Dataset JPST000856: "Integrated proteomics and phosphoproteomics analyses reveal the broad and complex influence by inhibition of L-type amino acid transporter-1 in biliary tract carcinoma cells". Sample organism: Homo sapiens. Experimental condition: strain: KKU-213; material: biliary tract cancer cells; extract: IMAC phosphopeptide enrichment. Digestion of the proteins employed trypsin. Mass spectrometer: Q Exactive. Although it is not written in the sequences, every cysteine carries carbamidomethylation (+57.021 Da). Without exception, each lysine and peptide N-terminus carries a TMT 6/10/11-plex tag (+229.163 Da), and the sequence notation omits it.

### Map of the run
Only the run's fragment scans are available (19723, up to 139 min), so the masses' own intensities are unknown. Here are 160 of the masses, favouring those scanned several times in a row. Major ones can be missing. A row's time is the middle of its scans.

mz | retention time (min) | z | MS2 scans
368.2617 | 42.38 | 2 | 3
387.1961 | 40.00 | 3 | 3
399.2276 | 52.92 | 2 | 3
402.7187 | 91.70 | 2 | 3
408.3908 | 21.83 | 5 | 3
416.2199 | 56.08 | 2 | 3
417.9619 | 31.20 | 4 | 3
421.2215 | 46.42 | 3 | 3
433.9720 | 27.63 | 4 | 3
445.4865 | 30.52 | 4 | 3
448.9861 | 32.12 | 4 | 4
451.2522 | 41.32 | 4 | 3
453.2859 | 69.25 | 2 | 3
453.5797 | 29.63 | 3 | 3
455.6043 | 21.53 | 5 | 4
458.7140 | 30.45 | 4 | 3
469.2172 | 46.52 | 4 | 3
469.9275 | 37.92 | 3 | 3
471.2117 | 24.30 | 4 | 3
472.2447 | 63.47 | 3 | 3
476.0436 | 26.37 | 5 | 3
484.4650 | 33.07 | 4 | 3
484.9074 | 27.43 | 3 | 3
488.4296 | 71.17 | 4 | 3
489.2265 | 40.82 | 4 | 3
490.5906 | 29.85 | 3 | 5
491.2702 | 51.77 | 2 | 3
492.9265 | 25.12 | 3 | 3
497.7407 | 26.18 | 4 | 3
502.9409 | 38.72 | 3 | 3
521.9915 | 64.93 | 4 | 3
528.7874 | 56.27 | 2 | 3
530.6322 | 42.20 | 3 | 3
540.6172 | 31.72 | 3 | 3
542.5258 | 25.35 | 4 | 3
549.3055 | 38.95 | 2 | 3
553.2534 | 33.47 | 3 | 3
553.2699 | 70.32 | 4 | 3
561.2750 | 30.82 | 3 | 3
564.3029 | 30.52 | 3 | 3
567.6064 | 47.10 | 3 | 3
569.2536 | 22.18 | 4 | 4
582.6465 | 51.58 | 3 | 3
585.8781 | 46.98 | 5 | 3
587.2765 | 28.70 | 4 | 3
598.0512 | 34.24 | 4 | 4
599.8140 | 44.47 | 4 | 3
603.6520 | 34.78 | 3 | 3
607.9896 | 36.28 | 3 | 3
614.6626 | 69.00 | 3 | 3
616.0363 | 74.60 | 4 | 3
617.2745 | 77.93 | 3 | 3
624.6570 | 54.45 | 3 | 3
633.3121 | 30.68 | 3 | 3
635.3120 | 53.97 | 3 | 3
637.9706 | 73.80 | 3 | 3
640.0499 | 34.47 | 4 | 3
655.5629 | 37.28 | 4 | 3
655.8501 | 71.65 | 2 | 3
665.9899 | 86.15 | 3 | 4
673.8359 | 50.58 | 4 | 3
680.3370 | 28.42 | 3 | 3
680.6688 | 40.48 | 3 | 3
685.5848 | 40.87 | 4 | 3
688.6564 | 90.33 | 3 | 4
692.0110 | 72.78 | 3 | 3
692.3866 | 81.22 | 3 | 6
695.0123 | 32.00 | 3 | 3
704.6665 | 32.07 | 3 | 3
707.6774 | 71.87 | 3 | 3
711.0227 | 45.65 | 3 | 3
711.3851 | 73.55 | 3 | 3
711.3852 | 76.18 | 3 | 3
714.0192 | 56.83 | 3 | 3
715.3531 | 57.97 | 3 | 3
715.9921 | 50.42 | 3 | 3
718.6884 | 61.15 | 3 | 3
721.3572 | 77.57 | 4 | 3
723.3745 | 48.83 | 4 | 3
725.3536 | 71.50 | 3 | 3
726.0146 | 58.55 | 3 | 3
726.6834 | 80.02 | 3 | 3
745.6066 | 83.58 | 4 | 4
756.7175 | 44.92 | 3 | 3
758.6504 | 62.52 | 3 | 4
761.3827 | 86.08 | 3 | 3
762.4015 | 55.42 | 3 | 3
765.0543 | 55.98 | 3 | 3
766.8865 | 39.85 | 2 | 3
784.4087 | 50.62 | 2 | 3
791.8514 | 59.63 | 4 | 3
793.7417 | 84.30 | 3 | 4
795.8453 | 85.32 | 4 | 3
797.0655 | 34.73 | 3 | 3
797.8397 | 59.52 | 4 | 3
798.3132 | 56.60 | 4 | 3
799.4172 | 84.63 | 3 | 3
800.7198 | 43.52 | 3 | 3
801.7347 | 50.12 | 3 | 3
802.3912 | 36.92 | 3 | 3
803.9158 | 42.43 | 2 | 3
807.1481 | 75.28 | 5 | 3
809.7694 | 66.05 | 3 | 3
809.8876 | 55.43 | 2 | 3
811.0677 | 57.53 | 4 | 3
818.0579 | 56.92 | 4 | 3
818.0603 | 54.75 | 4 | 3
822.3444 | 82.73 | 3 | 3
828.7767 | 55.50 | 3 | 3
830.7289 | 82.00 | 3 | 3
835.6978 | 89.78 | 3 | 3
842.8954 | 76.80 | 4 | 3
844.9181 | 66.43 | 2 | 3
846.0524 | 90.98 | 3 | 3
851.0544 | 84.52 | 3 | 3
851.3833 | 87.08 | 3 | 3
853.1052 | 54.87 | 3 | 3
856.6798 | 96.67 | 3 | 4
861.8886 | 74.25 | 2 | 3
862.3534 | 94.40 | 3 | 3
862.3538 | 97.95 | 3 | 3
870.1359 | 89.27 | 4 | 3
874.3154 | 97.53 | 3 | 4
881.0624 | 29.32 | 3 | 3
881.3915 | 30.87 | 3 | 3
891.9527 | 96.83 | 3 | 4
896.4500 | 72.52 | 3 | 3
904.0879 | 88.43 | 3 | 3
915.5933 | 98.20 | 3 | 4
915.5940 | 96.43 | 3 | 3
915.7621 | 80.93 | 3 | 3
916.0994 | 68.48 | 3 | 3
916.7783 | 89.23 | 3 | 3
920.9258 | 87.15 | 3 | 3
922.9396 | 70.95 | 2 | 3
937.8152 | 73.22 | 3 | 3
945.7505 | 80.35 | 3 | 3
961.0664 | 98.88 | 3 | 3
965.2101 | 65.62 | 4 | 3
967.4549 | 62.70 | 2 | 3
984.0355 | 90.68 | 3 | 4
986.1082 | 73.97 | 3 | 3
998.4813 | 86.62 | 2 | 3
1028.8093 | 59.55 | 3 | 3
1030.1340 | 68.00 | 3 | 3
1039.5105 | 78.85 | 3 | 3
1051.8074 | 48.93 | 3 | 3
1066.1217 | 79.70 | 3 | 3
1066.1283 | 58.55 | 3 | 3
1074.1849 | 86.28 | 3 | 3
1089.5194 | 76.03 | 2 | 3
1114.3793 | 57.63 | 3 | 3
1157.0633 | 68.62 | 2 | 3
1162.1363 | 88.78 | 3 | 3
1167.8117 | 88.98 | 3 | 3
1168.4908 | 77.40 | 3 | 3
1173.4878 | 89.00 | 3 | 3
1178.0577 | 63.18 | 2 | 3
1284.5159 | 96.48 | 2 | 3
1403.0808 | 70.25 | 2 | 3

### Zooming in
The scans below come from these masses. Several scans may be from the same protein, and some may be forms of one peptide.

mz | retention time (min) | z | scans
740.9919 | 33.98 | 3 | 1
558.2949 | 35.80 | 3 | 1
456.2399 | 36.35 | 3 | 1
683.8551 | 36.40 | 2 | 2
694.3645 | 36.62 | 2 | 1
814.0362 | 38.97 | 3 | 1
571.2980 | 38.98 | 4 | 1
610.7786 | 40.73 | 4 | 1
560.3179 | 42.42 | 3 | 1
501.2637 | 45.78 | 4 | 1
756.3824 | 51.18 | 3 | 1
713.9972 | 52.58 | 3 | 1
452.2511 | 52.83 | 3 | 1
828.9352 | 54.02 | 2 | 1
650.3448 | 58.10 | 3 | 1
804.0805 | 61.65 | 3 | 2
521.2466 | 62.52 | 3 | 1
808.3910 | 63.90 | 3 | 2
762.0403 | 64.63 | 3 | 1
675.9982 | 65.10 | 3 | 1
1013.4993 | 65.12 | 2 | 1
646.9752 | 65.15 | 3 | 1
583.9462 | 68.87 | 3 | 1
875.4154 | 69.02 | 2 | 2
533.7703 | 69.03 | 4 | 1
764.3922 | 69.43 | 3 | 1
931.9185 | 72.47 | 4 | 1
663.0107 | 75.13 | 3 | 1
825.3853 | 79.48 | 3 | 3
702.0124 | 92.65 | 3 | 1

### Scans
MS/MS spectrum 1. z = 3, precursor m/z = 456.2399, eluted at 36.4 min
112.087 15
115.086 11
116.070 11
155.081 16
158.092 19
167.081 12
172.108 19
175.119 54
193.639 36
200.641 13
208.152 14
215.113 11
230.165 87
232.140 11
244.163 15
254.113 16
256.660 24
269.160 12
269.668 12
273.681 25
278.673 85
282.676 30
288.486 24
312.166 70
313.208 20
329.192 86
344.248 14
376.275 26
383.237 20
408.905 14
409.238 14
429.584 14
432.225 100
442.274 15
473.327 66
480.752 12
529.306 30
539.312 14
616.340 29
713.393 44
Matched peaks: 175.119 (y1); 232.140 (y2); 329.192 (y3); 442.274 (y4); 529.306 (y5); 616.340 (y6); 713.393 (y7); 193.639 (b1 2+); 244.163 (b2 2+); 158.092 (y1-NH3); 215.113 (y2-NH3); 312.166 (y3-NH3); 278.673 (b3-H3PO4 2+); 155.081 (internal-PG); 112.087 (immonium R-NH3)
Putative peptide: RTS[+79.9663]PSSLPGR
How sure: 95%
Other candidates: -
From: Transmembrane protein 201 (TMEM201, Q5SNT2)

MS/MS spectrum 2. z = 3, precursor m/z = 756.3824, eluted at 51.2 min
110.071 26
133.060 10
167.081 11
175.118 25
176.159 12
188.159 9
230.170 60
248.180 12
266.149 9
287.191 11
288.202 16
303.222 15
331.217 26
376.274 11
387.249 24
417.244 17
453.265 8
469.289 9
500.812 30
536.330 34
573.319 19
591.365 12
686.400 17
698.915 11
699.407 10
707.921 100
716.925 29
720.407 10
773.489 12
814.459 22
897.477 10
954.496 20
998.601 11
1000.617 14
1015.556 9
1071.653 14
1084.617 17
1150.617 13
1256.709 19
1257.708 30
Matched peaks: 133.060 (y1); 773.489 (b3); 387.249 (b3 2+); 1000.617 (b5); 500.812 (b5 2+); 1071.653 (b6); 536.330 (b6 2+); 230.170 (cleaved tag)
Putative peptide: KADVQAPVS[+79.9663]PSETSQAN
How sure: 45%
Other candidates: KADVQAPVSPSETS[+79.9663]QAN, probability 10%; KADVQAPVSPS[+79.9663]ETSQAN, probability 5%; KADVQAPVSPSET[+79.9663]SQAN, probability 5%
The peaks do not settle the modification site.
From: Telomere-associated protein RIF1 (RIF1, Q5UIP0), if the peptide is right

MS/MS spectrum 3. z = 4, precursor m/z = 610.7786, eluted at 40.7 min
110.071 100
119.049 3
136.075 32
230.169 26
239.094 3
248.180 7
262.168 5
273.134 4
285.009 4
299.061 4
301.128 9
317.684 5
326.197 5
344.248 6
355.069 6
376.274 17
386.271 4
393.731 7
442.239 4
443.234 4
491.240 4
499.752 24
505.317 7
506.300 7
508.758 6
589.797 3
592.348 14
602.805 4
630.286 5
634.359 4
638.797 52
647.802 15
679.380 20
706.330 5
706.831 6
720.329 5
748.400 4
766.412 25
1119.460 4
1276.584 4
Matched peaks: 376.274 (y1); 505.317 (y2); 592.348 (y3); 679.380 (y4); 766.412 (y5); 386.271 (b1); 262.168 (b2 2+); 326.197 (b3 2+); 748.400 (y5-H2O); 443.234 (y6-H2O 2+); 506.300 (b2-NH3); 634.359 (b3-NH3); 317.684 (b3-NH3 2+); 442.239 (b5-H3PO4 2+); 499.752 (b6-H3PO4 2+); 1276.584 (b8-H3PO4); 638.797 (b8-H3PO4 2+); 720.329 (b9-H3PO4 2+); 273.134 (internal-YH-CO); 301.128 (internal-YH); 110.071 (immonium H); 136.075 (immonium Y); 230.169 (cleaved tag)
Putative peptide: RHQYS[+79.9663]DYDYHSSSEK
How sure: 99%
Other candidates: -
From: Tight junction protein 2 (TJP2, Q9UDY2)

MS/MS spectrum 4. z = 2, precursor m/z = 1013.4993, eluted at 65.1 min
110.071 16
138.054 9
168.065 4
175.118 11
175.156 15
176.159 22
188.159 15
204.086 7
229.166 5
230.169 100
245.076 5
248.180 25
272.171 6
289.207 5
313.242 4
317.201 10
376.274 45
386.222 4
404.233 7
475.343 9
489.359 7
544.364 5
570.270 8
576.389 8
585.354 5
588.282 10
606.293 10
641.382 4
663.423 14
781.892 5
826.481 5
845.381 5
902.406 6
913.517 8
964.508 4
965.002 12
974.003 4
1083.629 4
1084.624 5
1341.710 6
Matched peaks: 376.274 (y1); 489.359 (y2); 576.389 (y3); 663.423 (y4); 826.481 (y5); 913.517 (y6); 1083.629 (y8); 317.201 (b1); 404.233 (b2); 386.222 (b2-H2O); 588.282 (b4-H3PO4); 845.381 (b6-H3PO4); 902.406 (b7-H3PO4); 289.207 (a1); 964.508 (p-H3PO4 2+); 230.169 (cleaved tag); 1084.624 (y8 isotope)
Putative peptide: SSS[+79.9663]DEQGLSYSSLK
How sure: 80%
Other candidates: SS[+79.9663]SDEQGLSYSSLK, probability 5%
The peaks do not settle the modification site.
From: Interleukin-1 receptor accessory protein (IL1RAP, Q9NPH3)

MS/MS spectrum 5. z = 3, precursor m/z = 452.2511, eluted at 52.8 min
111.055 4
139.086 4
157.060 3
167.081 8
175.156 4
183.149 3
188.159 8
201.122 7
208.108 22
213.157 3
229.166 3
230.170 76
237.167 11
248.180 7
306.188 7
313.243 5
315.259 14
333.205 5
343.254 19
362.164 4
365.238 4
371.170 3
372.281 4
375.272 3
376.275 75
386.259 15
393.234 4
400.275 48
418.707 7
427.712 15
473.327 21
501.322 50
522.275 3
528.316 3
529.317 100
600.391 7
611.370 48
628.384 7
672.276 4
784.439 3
Matched peaks: 376.275 (y1); 473.327 (y2); 237.167 (y2 2+); 343.254 (b1); 400.275 (b2); 529.317 (b3); 628.384 (b4); 784.439 (b6-H3PO4); 315.259 (a1); 372.281 (a2); 501.322 (a3); 600.391 (a4); 230.170 (cleaved tag)
Putative peptide: IGEVSS[+79.9663]PK
How sure: 65%
Other candidates: IGEVS[+79.9663]SPK, probability 35%
The peaks do not settle the modification site.
From: Replication factor C subunit 1 (RFC1, P35251)

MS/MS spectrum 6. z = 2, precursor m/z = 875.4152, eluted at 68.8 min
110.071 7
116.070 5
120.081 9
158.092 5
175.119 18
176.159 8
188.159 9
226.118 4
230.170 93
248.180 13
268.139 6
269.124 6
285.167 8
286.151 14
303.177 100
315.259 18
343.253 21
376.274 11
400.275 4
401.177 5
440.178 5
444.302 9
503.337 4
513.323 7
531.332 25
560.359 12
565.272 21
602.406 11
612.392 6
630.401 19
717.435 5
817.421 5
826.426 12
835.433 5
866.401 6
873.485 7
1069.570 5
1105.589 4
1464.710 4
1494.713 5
Matched peaks: 175.119 (y1); 303.177 (y2); 565.272 (y4); 866.401 (y7); 343.253 (b1); 444.302 (b2); 531.332 (b3); 630.401 (b4); 717.435 (b5); 158.092 (y1-NH3); 285.167 (y2-H2O); 286.151 (y2-NH3); 401.177 (y3-NH3); 513.323 (b3-H2O); 612.392 (b4-H2O); 873.485 (b7-H3PO4); 315.259 (a1); 503.337 (a3); 602.406 (a4); 826.426 (p-H3PO4 2+); 120.081 (immonium F); 230.170 (cleaved tag)
Putative peptide: LTSVSS[+79.9663]SVDFDQR
How sure: 90%
Other candidates: LTSVSSS[+79.9663]VDFDQR, probability 5%
The peaks do not settle the modification site.
From: Mechanosensitive cation channel TMEM63B (TMEM63B, Q5T3F8)

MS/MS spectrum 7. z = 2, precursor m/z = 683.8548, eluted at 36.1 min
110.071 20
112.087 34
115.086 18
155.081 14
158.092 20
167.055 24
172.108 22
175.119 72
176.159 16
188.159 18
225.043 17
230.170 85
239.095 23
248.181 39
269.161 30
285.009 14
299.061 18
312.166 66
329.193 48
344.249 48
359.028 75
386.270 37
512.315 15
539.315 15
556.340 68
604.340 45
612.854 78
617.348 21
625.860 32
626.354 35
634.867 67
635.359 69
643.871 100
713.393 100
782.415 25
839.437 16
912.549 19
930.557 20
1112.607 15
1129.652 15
Same neutral mass as scan 1, in a different charge state and at about the same time. The peaks in common include scan 1's y1, y3 and y7.
Matched peaks: 175.119 (y1); 329.193 (y3); 713.393 (y7); 386.270 (b1); 158.092 (y1-NH3); 312.166 (y3-NH3); 782.415 (y8-H3PO4); 556.340 (b3-H3PO4); 634.867 (p-H3PO4 2+); 112.087 (immonium R-NH3); 230.170 (cleaved tag)
Putative peptide: RTS[+79.9663]PSSLPGR
How sure: 98%
Other candidates: -
From: Transmembrane protein 201 (TMEM201, Q5SNT2)

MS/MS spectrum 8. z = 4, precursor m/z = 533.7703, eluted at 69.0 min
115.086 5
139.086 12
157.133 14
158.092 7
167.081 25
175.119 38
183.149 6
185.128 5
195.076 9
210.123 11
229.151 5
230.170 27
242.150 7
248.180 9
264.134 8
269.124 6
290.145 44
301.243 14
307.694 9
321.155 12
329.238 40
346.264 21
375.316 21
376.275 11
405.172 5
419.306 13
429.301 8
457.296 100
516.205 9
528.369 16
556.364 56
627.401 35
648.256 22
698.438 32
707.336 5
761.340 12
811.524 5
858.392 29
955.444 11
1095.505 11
Matched peaks: 175.119 (y1); 290.145 (y2); 405.172 (y3); 648.256 (y5); 761.340 (y6); 858.392 (y7); 955.444 (y8); 329.238 (b1); 457.296 (b2); 556.364 (b3); 627.401 (b4); 698.438 (b5); 811.524 (b6); 158.092 (y1-NH3); 516.205 (y4-NH3); 1095.505 (y10-H3PO4); 301.243 (a1); 429.301 (a2); 528.369 (a3); 157.133 (internal-AL-CO); 185.128 (internal-AL); 242.150 (internal-LQ); 230.170 (cleaved tag)
Putative peptide: VQVAALQAS[+79.9663]PPLDQDDR
How sure: 99%
Other candidates: -
From: Tight junction protein 2 (TJP2, Q9UDY2)

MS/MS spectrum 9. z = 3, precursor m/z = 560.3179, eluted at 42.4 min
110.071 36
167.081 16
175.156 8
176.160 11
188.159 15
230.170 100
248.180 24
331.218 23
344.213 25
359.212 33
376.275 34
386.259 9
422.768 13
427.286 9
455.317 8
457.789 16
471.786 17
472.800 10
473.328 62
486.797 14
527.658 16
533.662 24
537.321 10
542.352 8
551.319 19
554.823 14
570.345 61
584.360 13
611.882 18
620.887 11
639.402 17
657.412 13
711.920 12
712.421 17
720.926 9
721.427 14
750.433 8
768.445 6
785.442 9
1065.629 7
Matched peaks: 376.275 (y1); 473.328 (y2); 359.212 (b1); 471.786 (b4 2+); 455.317 (y2-H2O); 542.352 (y3-H3PO4); 639.402 (y4-H3PO4); 768.445 (y5-H3PO4); 611.882 (y7-H3PO4 2+); 554.823 (b6-H3PO4 2+); 331.218 (a1); 527.658 (p-H3PO4 3+); 584.360 (internal-PKE); 230.170 (cleaved tag)
Putative peptide: EPKEPS[+79.9663]PK
How sure: 99%
Other candidates: -
From: MYND-type zinc finger-containing chromatin reader ZMYND8 (ZMYND8, Q9ULU4)

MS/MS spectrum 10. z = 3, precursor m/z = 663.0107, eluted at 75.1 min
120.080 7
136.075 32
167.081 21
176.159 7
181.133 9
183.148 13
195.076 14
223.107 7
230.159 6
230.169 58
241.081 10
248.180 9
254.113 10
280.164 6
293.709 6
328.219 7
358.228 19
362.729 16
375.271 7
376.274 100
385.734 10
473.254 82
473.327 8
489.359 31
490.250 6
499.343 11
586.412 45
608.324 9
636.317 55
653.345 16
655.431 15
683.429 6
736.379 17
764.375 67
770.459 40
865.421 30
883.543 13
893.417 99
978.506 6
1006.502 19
Matched peaks: 376.274 (y1); 489.359 (y2); 586.412 (y3); 293.709 (y3 2+); 358.228 (b1); 473.254 (b2); 636.317 (b3); 764.375 (b4); 893.417 (b5); 1006.502 (b6); 655.431 (y4-H3PO4); 736.379 (y4-NH3); 328.219 (y4-H3PO4 2+); 770.459 (y5-H3PO4); 385.734 (y5-H3PO4 2+); 883.543 (y6-H3PO4); 608.324 (a3); 865.421 (a5); 978.506 (a6); 136.075 (immonium Y); 230.169 (cleaved tag)
Putative peptide: QDYQEILDS[+79.9663]PIK
How sure: 99%
Other candidates: -
From: Solute carrier family 35 member G2 (SLC35G2, Q8TBE7)

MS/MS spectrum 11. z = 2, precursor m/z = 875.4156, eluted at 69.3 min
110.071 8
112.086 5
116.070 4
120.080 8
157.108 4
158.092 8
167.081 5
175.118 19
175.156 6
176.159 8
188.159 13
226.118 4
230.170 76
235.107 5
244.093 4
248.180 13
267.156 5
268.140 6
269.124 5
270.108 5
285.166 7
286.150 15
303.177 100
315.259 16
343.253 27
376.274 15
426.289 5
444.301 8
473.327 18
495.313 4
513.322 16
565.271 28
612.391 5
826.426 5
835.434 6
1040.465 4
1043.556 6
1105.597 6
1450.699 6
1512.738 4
The same precursor as scan 6. A modification may sit on another residue here, which would move the fragments between the two sites. Shared peaks include scan 6's b1, b2, y1, y2 and y4.
Matched peaks: 175.118 (y1); 303.177 (y2); 565.271 (y4); 1040.465 (y9); 343.253 (b1); 444.301 (b2); 157.108 (y1-H2O); 158.092 (y1-NH3); 285.166 (y2-H2O); 286.150 (y2-NH3); 426.289 (b2-H2O); 513.322 (b3-H3PO4); 612.391 (b4-H3PO4); 315.259 (a1); 826.426 (p-H3PO4 2+); 244.093 (internal-DQ); 112.086 (immonium R-NH3); 120.080 (immonium F); 230.170 (cleaved tag)
Putative peptide: LTS[+79.9663]VSSSVDFDQR
How sure: 90%
Other candidates: -
From: Mechanosensitive cation channel TMEM63B (TMEM63B, Q5T3F8)

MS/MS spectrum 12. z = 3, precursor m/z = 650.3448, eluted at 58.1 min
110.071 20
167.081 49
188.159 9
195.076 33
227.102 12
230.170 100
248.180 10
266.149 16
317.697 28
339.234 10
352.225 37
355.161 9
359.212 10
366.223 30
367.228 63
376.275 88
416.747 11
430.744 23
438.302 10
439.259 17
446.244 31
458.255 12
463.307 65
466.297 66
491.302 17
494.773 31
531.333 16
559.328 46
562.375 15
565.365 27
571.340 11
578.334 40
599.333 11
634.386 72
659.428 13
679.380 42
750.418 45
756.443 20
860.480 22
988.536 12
Matched peaks: 376.275 (y1); 491.302 (y2); 578.334 (y3); 679.380 (y4); 750.418 (y5); 367.228 (b1); 466.297 (b2); 565.365 (b3); 634.386 (b4-H3PO4); 317.697 (b4-H3PO4 2+); 366.223 (b5-H3PO4 2+); 860.480 (b6-H3PO4); 430.744 (b6-H3PO4 2+); 988.536 (b7-H3PO4); 494.773 (b7-H3PO4 2+); 339.234 (a1); 438.302 (a2); 227.102 (internal-PE); 355.161 (internal-PEQ); 110.071 (immonium H); 230.170 (cleaved tag)
Putative peptide: HVVS[+79.9663]PEQIATSDK
How sure: 99%
Other candidates: -
From: Zinc finger protein 644 (ZNF644, Q9H582)

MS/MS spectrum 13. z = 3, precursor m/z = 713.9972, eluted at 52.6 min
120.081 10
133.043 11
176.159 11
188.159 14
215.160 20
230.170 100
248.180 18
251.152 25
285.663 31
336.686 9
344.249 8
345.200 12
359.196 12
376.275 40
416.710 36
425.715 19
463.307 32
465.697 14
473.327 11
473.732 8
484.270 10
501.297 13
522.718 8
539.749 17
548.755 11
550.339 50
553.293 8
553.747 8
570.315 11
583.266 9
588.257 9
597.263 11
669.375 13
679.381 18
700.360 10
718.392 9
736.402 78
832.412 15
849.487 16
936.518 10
Matched peaks: 376.275 (y1); 463.307 (y2); 550.339 (y3); 679.381 (y4); 736.402 (y5); 849.487 (y6); 936.518 (y7); 501.297 (b2); 251.152 (b2 2+); 465.697 (b5 2+); 522.718 (b6 2+); 718.392 (y5-H2O); 484.270 (b2-NH3); 570.315 (b3-H3PO4); 285.663 (b3-H3PO4 2+); 359.196 (b4-H3PO4 2+); 832.412 (b5-H3PO4); 416.710 (b5-H3PO4 2+); 473.732 (b6-H3PO4 2+); 553.747 (b7-H3PO4 2+); 597.263 (b8-H3PO4 2+); 120.081 (immonium F); 133.043 (immonium C(cam)); 230.170 (cleaved tag)
Putative peptide: RDS[+79.9663]FDNCSLGESSK
How sure: 99%
Other candidates: -
From: Telomere-associated protein RIF1 (RIF1, Q5UIP0)

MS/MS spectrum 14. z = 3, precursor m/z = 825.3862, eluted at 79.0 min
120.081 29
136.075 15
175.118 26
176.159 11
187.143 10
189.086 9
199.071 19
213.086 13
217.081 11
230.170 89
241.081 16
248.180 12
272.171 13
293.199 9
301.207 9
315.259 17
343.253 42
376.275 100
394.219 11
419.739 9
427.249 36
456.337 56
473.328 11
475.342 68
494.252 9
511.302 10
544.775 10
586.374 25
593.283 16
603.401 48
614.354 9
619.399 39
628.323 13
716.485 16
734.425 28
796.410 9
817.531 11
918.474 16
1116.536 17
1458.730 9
Matched peaks: 376.275 (y1); 475.342 (y2); 603.401 (y3); 716.485 (y4); 817.531 (y5); 343.253 (b1); 456.337 (b2); 619.399 (b3); 734.425 (b4); 586.374 (y3-NH3); 918.474 (b6-H3PO4); 315.259 (a1); 189.086 (internal-SE-CO); 199.071 (internal-SE-H2O); 217.081 (internal-SE); 136.075 (immonium Y); 230.170 (cleaved tag)
Putative peptide: IIYDS[+79.9663]DSES[+79.9663]EETLQVK
How sure: 50%
Other candidates: IIYDS[+79.9663]DS[+79.9663]ESEETLQVK, probability 40%; IIYDSDS[+79.9663]ES[+79.9663]EETLQVK, probability 5%
The peaks do not settle the modification site.
From: Replication factor C subunit 1 (RFC1, P35251)

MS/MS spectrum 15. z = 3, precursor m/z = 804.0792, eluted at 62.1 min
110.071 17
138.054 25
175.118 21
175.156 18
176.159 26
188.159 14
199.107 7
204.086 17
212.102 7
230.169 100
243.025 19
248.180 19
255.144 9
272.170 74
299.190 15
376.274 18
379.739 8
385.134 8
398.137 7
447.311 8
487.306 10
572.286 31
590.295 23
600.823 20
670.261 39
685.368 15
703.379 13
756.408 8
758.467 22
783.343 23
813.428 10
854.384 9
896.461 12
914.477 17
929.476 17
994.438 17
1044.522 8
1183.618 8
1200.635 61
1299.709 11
Matched peaks: 175.118 (y1); 272.170 (y2); 758.467 (y4); 379.739 (y4 2+); 670.261 (b4); 783.343 (b5); 854.384 (b6); 255.144 (y2-NH3); 572.286 (b4-H3PO4); 685.368 (b5-H3PO4); 756.408 (b6-H3PO4); 813.428 (b7-H3PO4); 914.477 (b8-H3PO4); 994.438 (b8-H2O); 230.169 (cleaved tag)
Putative peptide: S[+79.9663]TGDIAGTVVPETNKEPR with an M+1 precursor
How sure: 75%
Other candidates: ST[+79.9663]GDIAGTVVPETNKEPR with an M+1 precursor, probability 10%
The peaks do not settle the modification site.
From: Tight junction protein 2 (TJP2, Q9UDY2)

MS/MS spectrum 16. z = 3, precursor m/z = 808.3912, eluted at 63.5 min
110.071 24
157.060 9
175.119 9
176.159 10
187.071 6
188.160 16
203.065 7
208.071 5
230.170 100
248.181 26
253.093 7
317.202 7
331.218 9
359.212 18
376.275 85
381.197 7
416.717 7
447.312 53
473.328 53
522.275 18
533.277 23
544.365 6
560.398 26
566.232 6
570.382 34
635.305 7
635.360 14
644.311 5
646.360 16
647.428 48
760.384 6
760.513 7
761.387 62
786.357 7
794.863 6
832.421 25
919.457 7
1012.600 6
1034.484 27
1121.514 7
Matched peaks: 376.275 (y1); 447.312 (y2); 560.398 (y3); 647.428 (y4); 760.513 (y5); 317.202 (b1); 533.277 (b3); 646.360 (b4); 761.387 (b5); 832.421 (b6); 919.457 (b7); 1034.484 (b8); 1121.514 (b9); 187.071 (internal-DA); 203.065 (internal-SD); 230.170 (cleaved tag)
Putative peptide: SSELDASDSSSS[+79.9663]SNLSLAK
How sure: 25%
Other candidates: SSELDASDSSS[+79.9663]SSNLSLAK, probability 25%; SSELDASDSSSSS[+79.9663]NLSLAK, probability 20%; SSELDASDSS[+79.9663]SSSNLSLAK, probability 20%
The peaks do not settle the modification site.
From: MAP/microtubule affinity-regulating kinase 3 (MARK3, P27448)

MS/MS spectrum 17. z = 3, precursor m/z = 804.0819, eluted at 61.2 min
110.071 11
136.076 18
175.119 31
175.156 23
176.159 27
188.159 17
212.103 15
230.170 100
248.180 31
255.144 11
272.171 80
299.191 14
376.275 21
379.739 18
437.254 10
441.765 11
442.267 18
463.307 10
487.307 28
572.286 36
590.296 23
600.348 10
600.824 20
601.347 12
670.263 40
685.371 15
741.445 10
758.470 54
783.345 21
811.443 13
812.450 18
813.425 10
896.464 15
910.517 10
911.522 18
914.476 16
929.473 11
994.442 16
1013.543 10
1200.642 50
Matched peaks: 175.119 (y1); 272.171 (y2); 758.470 (y4); 379.739 (y4 2+); 670.263 (b4); 783.345 (b5); 255.144 (y2-NH3); 741.445 (y4-NH3); 572.286 (b4-H3PO4); 685.371 (b5-H3PO4); 813.425 (b7-H3PO4); 914.476 (b8-H3PO4); 994.442 (b8-H2O); 1013.543 (b9-H3PO4); 487.307 (internal-KE); 601.347 (internal-NKE); 230.170 (cleaved tag)
Putative peptide: S[+79.9663]TGDIAGTVVPETNKEPR with an M+1 precursor
How sure: 65%
Other candidates: ST[+79.9663]GDIAGTVVPETNKEPR with an M+1 precursor, probability 10%
The peaks do not settle the modification site.
From: Tight junction protein 2 (TJP2, Q9UDY2), if the peptide is right

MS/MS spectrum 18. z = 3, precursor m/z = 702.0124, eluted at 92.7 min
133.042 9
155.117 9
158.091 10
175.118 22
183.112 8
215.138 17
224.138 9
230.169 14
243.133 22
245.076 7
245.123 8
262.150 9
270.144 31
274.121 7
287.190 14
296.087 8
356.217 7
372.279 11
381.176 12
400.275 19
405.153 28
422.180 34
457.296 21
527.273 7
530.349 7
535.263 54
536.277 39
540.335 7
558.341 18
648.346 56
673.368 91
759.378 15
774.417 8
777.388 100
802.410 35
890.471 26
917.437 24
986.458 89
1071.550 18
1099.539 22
Matched peaks: no assignments
Putative peptide: unidentified

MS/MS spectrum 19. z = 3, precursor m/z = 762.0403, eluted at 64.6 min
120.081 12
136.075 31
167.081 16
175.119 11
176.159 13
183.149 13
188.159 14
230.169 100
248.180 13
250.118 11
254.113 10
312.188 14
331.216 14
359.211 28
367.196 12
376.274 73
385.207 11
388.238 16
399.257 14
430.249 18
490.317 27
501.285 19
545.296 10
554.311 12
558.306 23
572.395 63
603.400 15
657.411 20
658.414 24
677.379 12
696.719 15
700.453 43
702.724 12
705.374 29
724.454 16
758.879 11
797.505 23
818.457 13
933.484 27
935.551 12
Matched peaks: 376.274 (y1); 572.395 (y3); 359.211 (b1); 430.249 (b2); 501.285 (b3); 558.306 (b4); 705.374 (b5); 818.457 (b6); 933.484 (b7); 545.296 (b8 2+); 331.216 (a1); 677.379 (a5); 120.081 (immonium F); 230.169 (cleaved tag)
Putative peptide: EAAGFLDRSTS[+79.9663]ST[+79.9663]PVK
How sure: 20%
Other candidates: EAAGFLDRSTSS[+79.9663]T[+79.9663]PVK, probability 20%; EAAGFLDRS[+79.9663]TSST[+79.9663]PVK, probability 15%; EAAGFLDRST[+79.9663]SST[+79.9663]PVK, probability 15%
The peaks do not settle the modification site.
From: Cysteine-rich protein 2-binding protein (KAT14, Q9H8E8), if the peptide is right

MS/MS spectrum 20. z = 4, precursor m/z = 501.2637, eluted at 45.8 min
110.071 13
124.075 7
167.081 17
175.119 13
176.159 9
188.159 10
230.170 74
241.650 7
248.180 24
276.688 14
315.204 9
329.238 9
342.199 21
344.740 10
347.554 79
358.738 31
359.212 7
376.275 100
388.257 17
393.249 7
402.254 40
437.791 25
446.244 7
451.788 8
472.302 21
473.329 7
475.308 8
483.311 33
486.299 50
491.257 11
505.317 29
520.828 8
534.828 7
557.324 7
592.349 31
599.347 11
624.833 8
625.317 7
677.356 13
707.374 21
Matched peaks: 376.275 (y1); 505.317 (y2); 592.349 (y3); 707.374 (y4); 358.738 (b2 2+); 402.254 (b3 2+); 451.788 (b4 2+); 393.249 (b3-H2O 2+); 486.299 (b5-H3PO4 2+); 534.828 (b6-H3PO4 2+); 599.347 (b7-H3PO4 2+); 230.170 (cleaved tag)
Putative peptide: KESVS[+79.9663]PEDSEK
How sure: 95%
Other candidates: -
From: Replication factor C subunit 1 (RFC1, P35251)

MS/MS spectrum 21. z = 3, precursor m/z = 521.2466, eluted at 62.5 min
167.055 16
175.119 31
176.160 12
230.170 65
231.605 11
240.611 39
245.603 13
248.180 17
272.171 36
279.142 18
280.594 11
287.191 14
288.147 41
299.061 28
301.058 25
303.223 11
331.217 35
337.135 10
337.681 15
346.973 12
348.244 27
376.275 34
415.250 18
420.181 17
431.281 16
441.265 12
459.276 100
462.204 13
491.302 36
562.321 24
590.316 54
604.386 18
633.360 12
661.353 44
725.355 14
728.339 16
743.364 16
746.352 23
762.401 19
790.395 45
Matched peaks: no assignments
Putative peptide: no peptide assigned

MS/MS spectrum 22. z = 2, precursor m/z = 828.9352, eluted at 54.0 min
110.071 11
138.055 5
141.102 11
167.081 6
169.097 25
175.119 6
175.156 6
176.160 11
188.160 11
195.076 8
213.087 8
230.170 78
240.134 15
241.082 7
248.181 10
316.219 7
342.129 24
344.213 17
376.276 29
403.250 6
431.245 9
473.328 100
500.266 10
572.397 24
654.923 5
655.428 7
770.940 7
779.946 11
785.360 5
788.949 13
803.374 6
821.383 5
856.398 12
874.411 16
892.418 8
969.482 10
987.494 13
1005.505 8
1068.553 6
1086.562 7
Matched peaks: 376.276 (y1); 473.328 (y2); 572.397 (y3); 344.213 (b1); 431.245 (b2); 500.266 (b3-H3PO4); 803.374 (b6-H3PO4); 874.411 (b7-H3PO4); 987.494 (b8-H3PO4); 1086.562 (b9-H3PO4); 316.219 (a1); 403.250 (a2); 779.946 (p-H3PO4 2+); 230.170 (cleaved tag)
Putative peptide: NSS[+79.9663]SESAIVPK
How sure: 55%
Other candidates: NSSSES[+79.9663]AIVPK, probability 25%; NSSS[+79.9663]ESAIVPK, probability 15%
The peaks do not settle the modification site.
From: Intermembrane lipid transfer protein VPS13D (VPS13D, Q5THJ4)

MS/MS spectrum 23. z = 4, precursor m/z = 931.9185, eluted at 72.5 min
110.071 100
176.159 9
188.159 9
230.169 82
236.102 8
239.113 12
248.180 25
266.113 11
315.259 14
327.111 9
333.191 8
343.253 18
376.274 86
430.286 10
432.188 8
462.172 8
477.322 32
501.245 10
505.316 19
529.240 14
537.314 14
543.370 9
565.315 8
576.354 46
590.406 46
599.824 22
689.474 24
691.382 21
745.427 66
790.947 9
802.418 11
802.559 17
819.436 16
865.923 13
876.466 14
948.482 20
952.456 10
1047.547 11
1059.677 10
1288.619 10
Matched peaks: 376.274 (y1); 505.316 (y2); 576.354 (y3); 691.382 (y4); 819.436 (y5); 948.482 (y6); 1047.547 (y7); 343.253 (b1); 430.286 (b2); 543.370 (b3); 745.427 (b5); 876.466 (b6); 565.315 (b8 2+); 802.418 (y5-NH3); 1288.619 (y10-H3PO4); 599.824 (b9-H3PO4 2+); 315.259 (a1); 239.113 (internal-HT); 110.071 (immonium H); 230.169 (cleaved tag)
Putative peptide: ISLSDMPRS[+79.9663]PMSTNSSVHTGS[+79.9663]DVEQDAEK with an M+1 precursor
How sure: 25%
Other candidates: ISLSDMPRS[+79.9663]PMSTNS[+79.9663]SVHTGSDVEQDAEK with an M+1 precursor, probability 20%; ISLSDMPRS[+79.9663]PMS[+79.9663]TNSSVHTGSDVEQDAEK with an M+1 precursor, probability 20%; ISLSDMPRS[+79.9663]PMST[+79.9663]NSSVHTGSDVEQDAEK with an M+1 precursor, probability 10%
The peaks do not settle the modification site.
From: MYND-type zinc finger-containing chromatin reader ZMYND8 (ZMYND8, Q9ULU4), if the peptide is right

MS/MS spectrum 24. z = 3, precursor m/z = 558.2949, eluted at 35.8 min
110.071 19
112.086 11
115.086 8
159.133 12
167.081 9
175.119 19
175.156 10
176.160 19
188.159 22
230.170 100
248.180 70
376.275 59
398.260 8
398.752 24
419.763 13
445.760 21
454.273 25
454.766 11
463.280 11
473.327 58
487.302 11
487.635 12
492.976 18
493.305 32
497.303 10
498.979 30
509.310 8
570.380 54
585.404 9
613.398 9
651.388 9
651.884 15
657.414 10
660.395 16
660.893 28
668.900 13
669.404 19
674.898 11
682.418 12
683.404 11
Matched peaks: 376.275 (y1); 473.327 (y2); 570.380 (y3); 613.398 (b4); 398.260 (y5-H3PO4 2+); 497.303 (b3-NH3); 682.418 (b5-H3PO4); 419.763 (b6-H3PO4 2+); 585.404 (a4); 112.086 (immonium R-NH3); 230.170 (cleaved tag)
Putative peptide: ARGVS[+79.9663]RS[+79.9663]PPK
How sure: 99%
Other candidates: -
From: Smad nuclear-interacting protein 1 (SNIP1, Q8TAD8)

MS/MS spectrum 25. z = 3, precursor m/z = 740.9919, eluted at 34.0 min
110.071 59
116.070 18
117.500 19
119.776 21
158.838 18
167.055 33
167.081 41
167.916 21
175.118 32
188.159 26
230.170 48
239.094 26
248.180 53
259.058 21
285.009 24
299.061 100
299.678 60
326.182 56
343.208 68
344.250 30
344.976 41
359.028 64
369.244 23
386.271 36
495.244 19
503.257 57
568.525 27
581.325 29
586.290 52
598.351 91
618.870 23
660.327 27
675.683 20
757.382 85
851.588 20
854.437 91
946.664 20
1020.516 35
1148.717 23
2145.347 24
Matched peaks: 175.118 (y1); 343.208 (y3); 660.327 (y6); 757.382 (y7); 854.437 (y8); 386.271 (b1); 598.351 (b3); 299.678 (b3 2+); 326.182 (y3-NH3); 1020.516 (y10-H3PO4); 581.325 (b3-NH3); 503.257 (b8-H3PO4 2+); 110.071 (immonium H); 230.170 (cleaved tag)
Putative peptide: RPDHSGGS[+79.9663]PS[+79.9663]PPTSEPAR
How sure: 80%
Other candidates: RPDHS[+79.9663]GGSPS[+79.9663]PPTSEPAR, probability 5%
The peaks do not settle the modification site.
From: Smad nuclear-interacting protein 1 (SNIP1, Q8TAD8)

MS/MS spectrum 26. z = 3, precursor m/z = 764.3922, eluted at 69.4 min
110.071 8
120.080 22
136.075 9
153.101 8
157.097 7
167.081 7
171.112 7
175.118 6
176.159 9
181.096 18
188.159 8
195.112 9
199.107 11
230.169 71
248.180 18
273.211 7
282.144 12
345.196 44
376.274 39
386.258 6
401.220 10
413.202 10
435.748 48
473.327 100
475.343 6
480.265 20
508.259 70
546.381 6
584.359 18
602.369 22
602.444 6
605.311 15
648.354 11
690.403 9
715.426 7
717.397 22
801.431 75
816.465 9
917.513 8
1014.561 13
Matched peaks: 376.274 (y1); 473.327 (y2); 602.369 (y3); 717.397 (y4); 816.465 (y5); 917.513 (y6); 1014.561 (y7); 648.354 (y10 2+); 345.196 (b1); 508.259 (b2); 605.311 (b3); 584.359 (y3-H2O); 801.431 (b5-H3PO4); 480.265 (a2); 171.112 (internal-PT-CO); 181.096 (internal-PT-H2O); 195.112 (internal-PP); 199.107 (internal-PT); 282.144 (internal-PPS); 413.202 (internal-PTVD); 136.075 (immonium Y); 230.169 (cleaved tag)
Putative peptide: DYPLT[+79.9663]PPPSPTVDEPK
How sure: 99%
Other candidates: -
From: Intermembrane lipid transfer protein VPS13D (VPS13D, Q5THJ4)

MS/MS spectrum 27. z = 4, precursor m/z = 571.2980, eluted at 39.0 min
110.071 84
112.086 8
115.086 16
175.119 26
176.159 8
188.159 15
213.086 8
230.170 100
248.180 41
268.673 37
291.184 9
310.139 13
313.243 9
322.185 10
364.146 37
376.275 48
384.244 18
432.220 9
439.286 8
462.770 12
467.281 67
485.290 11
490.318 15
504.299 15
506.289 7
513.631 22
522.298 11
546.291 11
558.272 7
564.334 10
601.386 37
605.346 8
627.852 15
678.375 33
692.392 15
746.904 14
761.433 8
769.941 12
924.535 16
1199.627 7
Matched peaks: 376.275 (y1); 601.386 (y3); 924.535 (y6); 462.770 (y6 2+); 627.852 (y9 2+); 678.375 (y10 2+); 746.904 (y11 2+); 384.244 (b2); 467.281 (b3-H3PO4); 564.334 (b4-H3PO4); 692.392 (b5-H3PO4); 432.220 (internal-TSSR); 110.071 (immonium H); 112.086 (immonium R-NH3); 230.170 (cleaved tag)
Putative peptide: PGT[+79.9663]PQHTSSRPPEPQK
How sure: 99%
Other candidates: -
From: Tight junction protein 2 (TJP2, Q9UDY2)

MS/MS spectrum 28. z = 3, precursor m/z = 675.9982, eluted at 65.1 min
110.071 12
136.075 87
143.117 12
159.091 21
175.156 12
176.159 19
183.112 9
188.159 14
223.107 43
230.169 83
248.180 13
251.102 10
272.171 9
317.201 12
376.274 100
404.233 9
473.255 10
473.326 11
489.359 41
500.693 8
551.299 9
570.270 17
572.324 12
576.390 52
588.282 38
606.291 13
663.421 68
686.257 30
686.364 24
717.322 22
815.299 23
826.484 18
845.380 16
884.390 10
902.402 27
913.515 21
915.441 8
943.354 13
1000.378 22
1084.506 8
Matched peaks: 376.274 (y1); 489.359 (y2); 576.390 (y3); 663.421 (y4); 826.484 (y5); 913.515 (y6); 317.201 (b1); 404.233 (b2); 686.257 (b4); 815.299 (b5); 943.354 (b6); 1000.378 (b7); 473.255 (b3-H3PO4); 588.282 (b4-H3PO4); 717.322 (b5-H3PO4); 845.380 (b6-H3PO4); 902.402 (b7-H3PO4); 223.107 (internal-SY-CO); 251.102 (internal-SY); 136.075 (immonium Y); 230.169 (cleaved tag)
Putative peptide: SSS[+79.9663]DEQGLSYSSLK
How sure: 95%
Other candidates: SS[+79.9663]SDEQGLSYSSLK, probability 5%
The peaks do not settle the modification site.
From: Interleukin-1 receptor accessory protein (IL1RAP, Q9NPH3)

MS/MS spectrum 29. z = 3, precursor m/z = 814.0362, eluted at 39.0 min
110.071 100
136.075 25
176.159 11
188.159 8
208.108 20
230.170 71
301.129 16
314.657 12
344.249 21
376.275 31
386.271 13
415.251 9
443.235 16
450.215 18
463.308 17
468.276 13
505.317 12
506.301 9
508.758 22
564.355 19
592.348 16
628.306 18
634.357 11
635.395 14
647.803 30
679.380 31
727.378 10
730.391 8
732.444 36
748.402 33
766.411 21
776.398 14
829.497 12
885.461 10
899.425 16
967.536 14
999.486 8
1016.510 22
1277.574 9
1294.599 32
The same neutral mass as scan 3, at another charge, but 2 min earlier. A modification may sit on another residue here, which would move the fragments between the two sites. Recurring here: that scan's b1, y1, y2, y3 and y4.
Matched peaks: 376.275 (y1); 505.317 (y2); 592.348 (y3); 679.380 (y4); 386.271 (b1); 1016.510 (b6); 508.758 (b6 2+); 1294.599 (b8); 647.803 (b8 2+); 748.402 (y5-H3PO4); 885.461 (y6-H3PO4); 443.235 (y6-H3PO4 2+); 506.301 (b2-NH3); 634.357 (b3-NH3); 999.486 (b6-NH3); 1277.574 (b8-NH3); 301.129 (internal-YH); 110.071 (immonium H); 136.075 (immonium Y); 230.170 (cleaved tag)
Putative peptide: RHQYSDYDYHS[+79.9663]SSEK
How sure: 85%
Other candidates: RHQYSDYDY[+79.9663]HSSSEK, probability 10%
The peaks do not settle the modification site.
From: Tight junction protein 2 (TJP2, Q9UDY2)

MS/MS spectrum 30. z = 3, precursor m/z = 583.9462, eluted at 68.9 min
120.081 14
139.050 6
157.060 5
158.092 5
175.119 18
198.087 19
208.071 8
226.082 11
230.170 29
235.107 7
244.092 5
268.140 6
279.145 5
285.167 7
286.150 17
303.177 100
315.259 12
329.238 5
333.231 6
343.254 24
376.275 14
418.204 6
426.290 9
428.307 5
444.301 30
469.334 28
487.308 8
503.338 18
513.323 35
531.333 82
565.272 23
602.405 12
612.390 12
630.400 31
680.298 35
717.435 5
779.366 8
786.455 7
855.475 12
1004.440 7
Same neutral mass as scan 11, in a different charge state and at about the same time. A modification may sit on another residue here, which would move the fragments between the two sites. Recurring here: scan 11's b1, b2, y1, y2 and y4.
Matched peaks: 175.119 (y1); 303.177 (y2); 418.204 (y3); 565.272 (y4); 680.298 (y5); 779.366 (y6); 343.254 (b1); 444.301 (b2); 531.333 (b3); 630.400 (b4); 717.435 (b5); 158.092 (y1-NH3); 285.167 (y2-H2O); 286.150 (y2-NH3); 426.290 (b2-H2O); 513.323 (b3-H2O); 612.390 (b4-H2O); 786.455 (b6-H3PO4); 315.259 (a1); 503.338 (a3); 602.405 (a4); 244.092 (internal-DQ); 120.081 (immonium F); 230.170 (cleaved tag)
Putative peptide: LTSVSS[+79.9663]SVDFDQR
How sure: 65%
Other candidates: LTSVSSS[+79.9663]VDFDQR, probability 30%
The peaks do not settle the modification site.
From: Mechanosensitive cation channel TMEM63B (TMEM63B, Q5T3F8)

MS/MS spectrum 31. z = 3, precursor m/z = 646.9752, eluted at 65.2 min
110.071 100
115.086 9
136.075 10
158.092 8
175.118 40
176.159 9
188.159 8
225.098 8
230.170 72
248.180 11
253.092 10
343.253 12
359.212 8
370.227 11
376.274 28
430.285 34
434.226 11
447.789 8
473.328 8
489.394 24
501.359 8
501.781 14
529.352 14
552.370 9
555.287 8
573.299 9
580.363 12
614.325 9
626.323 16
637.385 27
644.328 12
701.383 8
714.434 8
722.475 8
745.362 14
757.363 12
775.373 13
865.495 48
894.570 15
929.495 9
Matched peaks: 175.118 (y1); 434.226 (b2); 701.383 (b5); 929.495 (b7); 158.092 (y1-NH3); 573.299 (y5-H3PO4); 644.328 (y6-H3PO4); 775.373 (y7-H3PO4); 370.227 (b2-CH4SO); 580.363 (b4-CH4SO); 637.385 (b5-CH4SO); 865.495 (b7-CH4SO); 614.325 (p-H3PO4 3+); 110.071 (immonium H); 230.170 (cleaved tag)
Putative peptide: M[+15.9949]GPLGLDHMASS[+79.9663]IER
How sure: 55%
Other candidates: M[+15.9949]GPLGLDHMAS[+79.9663]SIER, probability 45%
The peaks do not settle the modification site.
From: Heterogeneous nuclear ribonucleoprotein M (HNRNPM, P52272)

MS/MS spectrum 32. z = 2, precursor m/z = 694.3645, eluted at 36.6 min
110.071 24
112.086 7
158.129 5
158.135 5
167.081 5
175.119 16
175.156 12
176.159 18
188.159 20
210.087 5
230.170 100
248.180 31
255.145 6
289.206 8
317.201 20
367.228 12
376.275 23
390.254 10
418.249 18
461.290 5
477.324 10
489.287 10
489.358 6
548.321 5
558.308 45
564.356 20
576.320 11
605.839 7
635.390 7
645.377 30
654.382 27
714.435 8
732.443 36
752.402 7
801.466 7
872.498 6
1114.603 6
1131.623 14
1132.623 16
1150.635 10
Matched peaks: 376.275 (y1); 477.324 (y2); 564.356 (y3); 635.390 (y4); 732.443 (y5); 317.201 (b1); 418.249 (b2); 489.287 (b3); 714.435 (y5-H2O); 801.466 (y6-H3PO4); 872.498 (y7-H3PO4); 558.308 (b4-H3PO4); 289.206 (a1); 390.254 (a2); 461.290 (a3); 645.377 (p-H3PO4 2+); 230.170 (cleaved tag)
Putative peptide: STAS[+79.9663]PASTK
How sure: 99%
Other candidates: -
From: MYND-type zinc finger-containing chromatin reader ZMYND8 (ZMYND8, Q9ULU4)

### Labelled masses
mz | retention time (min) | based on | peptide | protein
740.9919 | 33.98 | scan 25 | RPDHSGGS[+79.9663]PS[+79.9663]PPTSEPAR (site uncertain) | SNIP1
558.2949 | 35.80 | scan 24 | ARGVS[+79.9663]RS[+79.9663]PPK | SNIP1
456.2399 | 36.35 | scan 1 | RTS[+79.9663]PSSLPGR | TMEM201
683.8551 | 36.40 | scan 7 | RTS[+79.9663]PSSLPGR | TMEM201
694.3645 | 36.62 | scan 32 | STAS[+79.9663]PASTK | ZMYND8
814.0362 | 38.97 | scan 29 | RHQYSDYDYHS[+79.9663]SSEK (site uncertain) | TJP2
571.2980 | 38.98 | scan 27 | PGT[+79.9663]PQHTSSRPPEPQK | TJP2
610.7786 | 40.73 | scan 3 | RHQYS[+79.9663]DYDYHSSSEK | TJP2
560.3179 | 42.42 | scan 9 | EPKEPS[+79.9663]PK | ZMYND8
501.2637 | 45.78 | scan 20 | KESVS[+79.9663]PEDSEK | RFC1
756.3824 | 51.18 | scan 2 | KADVQAPVS[+79.9663]PSETSQAN (only a guess) | RIF1, if the peptide is right
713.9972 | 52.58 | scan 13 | RDS[+79.9663]FDNCSLGESSK | RIF1
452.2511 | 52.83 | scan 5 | IGEVSS[+79.9663]PK (site uncertain) | RFC1
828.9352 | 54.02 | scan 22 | NSS[+79.9663]SESAIVPK (site uncertain) | VPS13D
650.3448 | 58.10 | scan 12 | HVVS[+79.9663]PEQIATSDK | ZNF644
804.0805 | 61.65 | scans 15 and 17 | S[+79.9663]TGDIAGTVVPETNKEPR with an M+1 precursor (site uncertain) | TJP2
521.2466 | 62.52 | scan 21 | unassigned | -
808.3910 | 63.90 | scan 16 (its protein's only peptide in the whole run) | SSELDASDSSSS[+79.9663]SNLSLAK (site uncertain) | MARK3 (rests on one peptide)
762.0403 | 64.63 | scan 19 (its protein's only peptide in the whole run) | EAAGFLDRSTS[+79.9663]ST[+79.9663]PVK (only a guess) | KAT14, if the peptide is right (rests on one peptide)
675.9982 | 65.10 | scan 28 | SSS[+79.9663]DEQGLSYSSLK (site uncertain) | IL1RAP
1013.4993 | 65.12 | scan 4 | SSS[+79.9663]DEQGLSYSSLK (site uncertain) | IL1RAP
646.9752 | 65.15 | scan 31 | M[+15.9949]GPLGLDHMASS[+79.9663]IER (site uncertain) | HNRNPM
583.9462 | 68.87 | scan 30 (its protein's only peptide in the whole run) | LTSVSS[+79.9663]SVDFDQR (site uncertain) | TMEM63B (rests on one peptide)
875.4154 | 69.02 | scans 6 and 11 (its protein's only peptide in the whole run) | LTS[+79.9663]VSSSVDFDQR | TMEM63B (rests on one peptide)
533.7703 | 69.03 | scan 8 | VQVAALQAS[+79.9663]PPLDQDDR | TJP2
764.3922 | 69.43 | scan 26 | DYPLT[+79.9663]PPPSPTVDEPK | VPS13D
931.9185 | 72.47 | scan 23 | ISLSDMPRS[+79.9663]PMSTNSSVHTGS[+79.9663]DVEQDAEK with an M+1 precursor (only a guess) | ZMYND8, if the peptide is right
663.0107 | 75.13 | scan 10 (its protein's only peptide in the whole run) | QDYQEILDS[+79.9663]PIK | SLC35G2 (rests on one peptide)
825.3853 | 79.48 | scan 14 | IIYDS[+79.9663]DSES[+79.9663]EETLQVK (site uncertain) | RFC1
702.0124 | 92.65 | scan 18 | unassigned | -

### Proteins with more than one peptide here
- Scans 3, 8, 15, 27 and 29: 4 peptides of Tight junction protein 2 (TJP2, Q9UDY2). These scans cover residues 122-138, 420-434, 461-478 and 1129-1144 of its 1190 residues. Scan 17 may belong here too.
- Scans 5, 14 and 20: 3 peptides of Replication factor C subunit 1 (RFC1, P35251). These scans cover residues 65-80, 307-314 and 364-374 of its 1148 residues.
- Scans 9 and 32: 2 peptides of MYND-type zinc finger-containing chromatin reader ZMYND8 (ZMYND8, Q9ULU4). These scans cover residues 472-480 and 732-739 of its 1186 residues. Scan 23 may belong here too.
- Scans 22 and 26: 2 peptides of Intermembrane lipid transfer protein VPS13D (VPS13D, Q5THJ4). These scans cover residues 1757-1772 and 2433-2443 of its 4388 residues.
- Scans 24 and 25: 2 peptides of Smad nuclear-interacting protein 1 (SNIP1, Q8TAD8). These scans cover residues 45-62 and 70-79 of its 396 residues.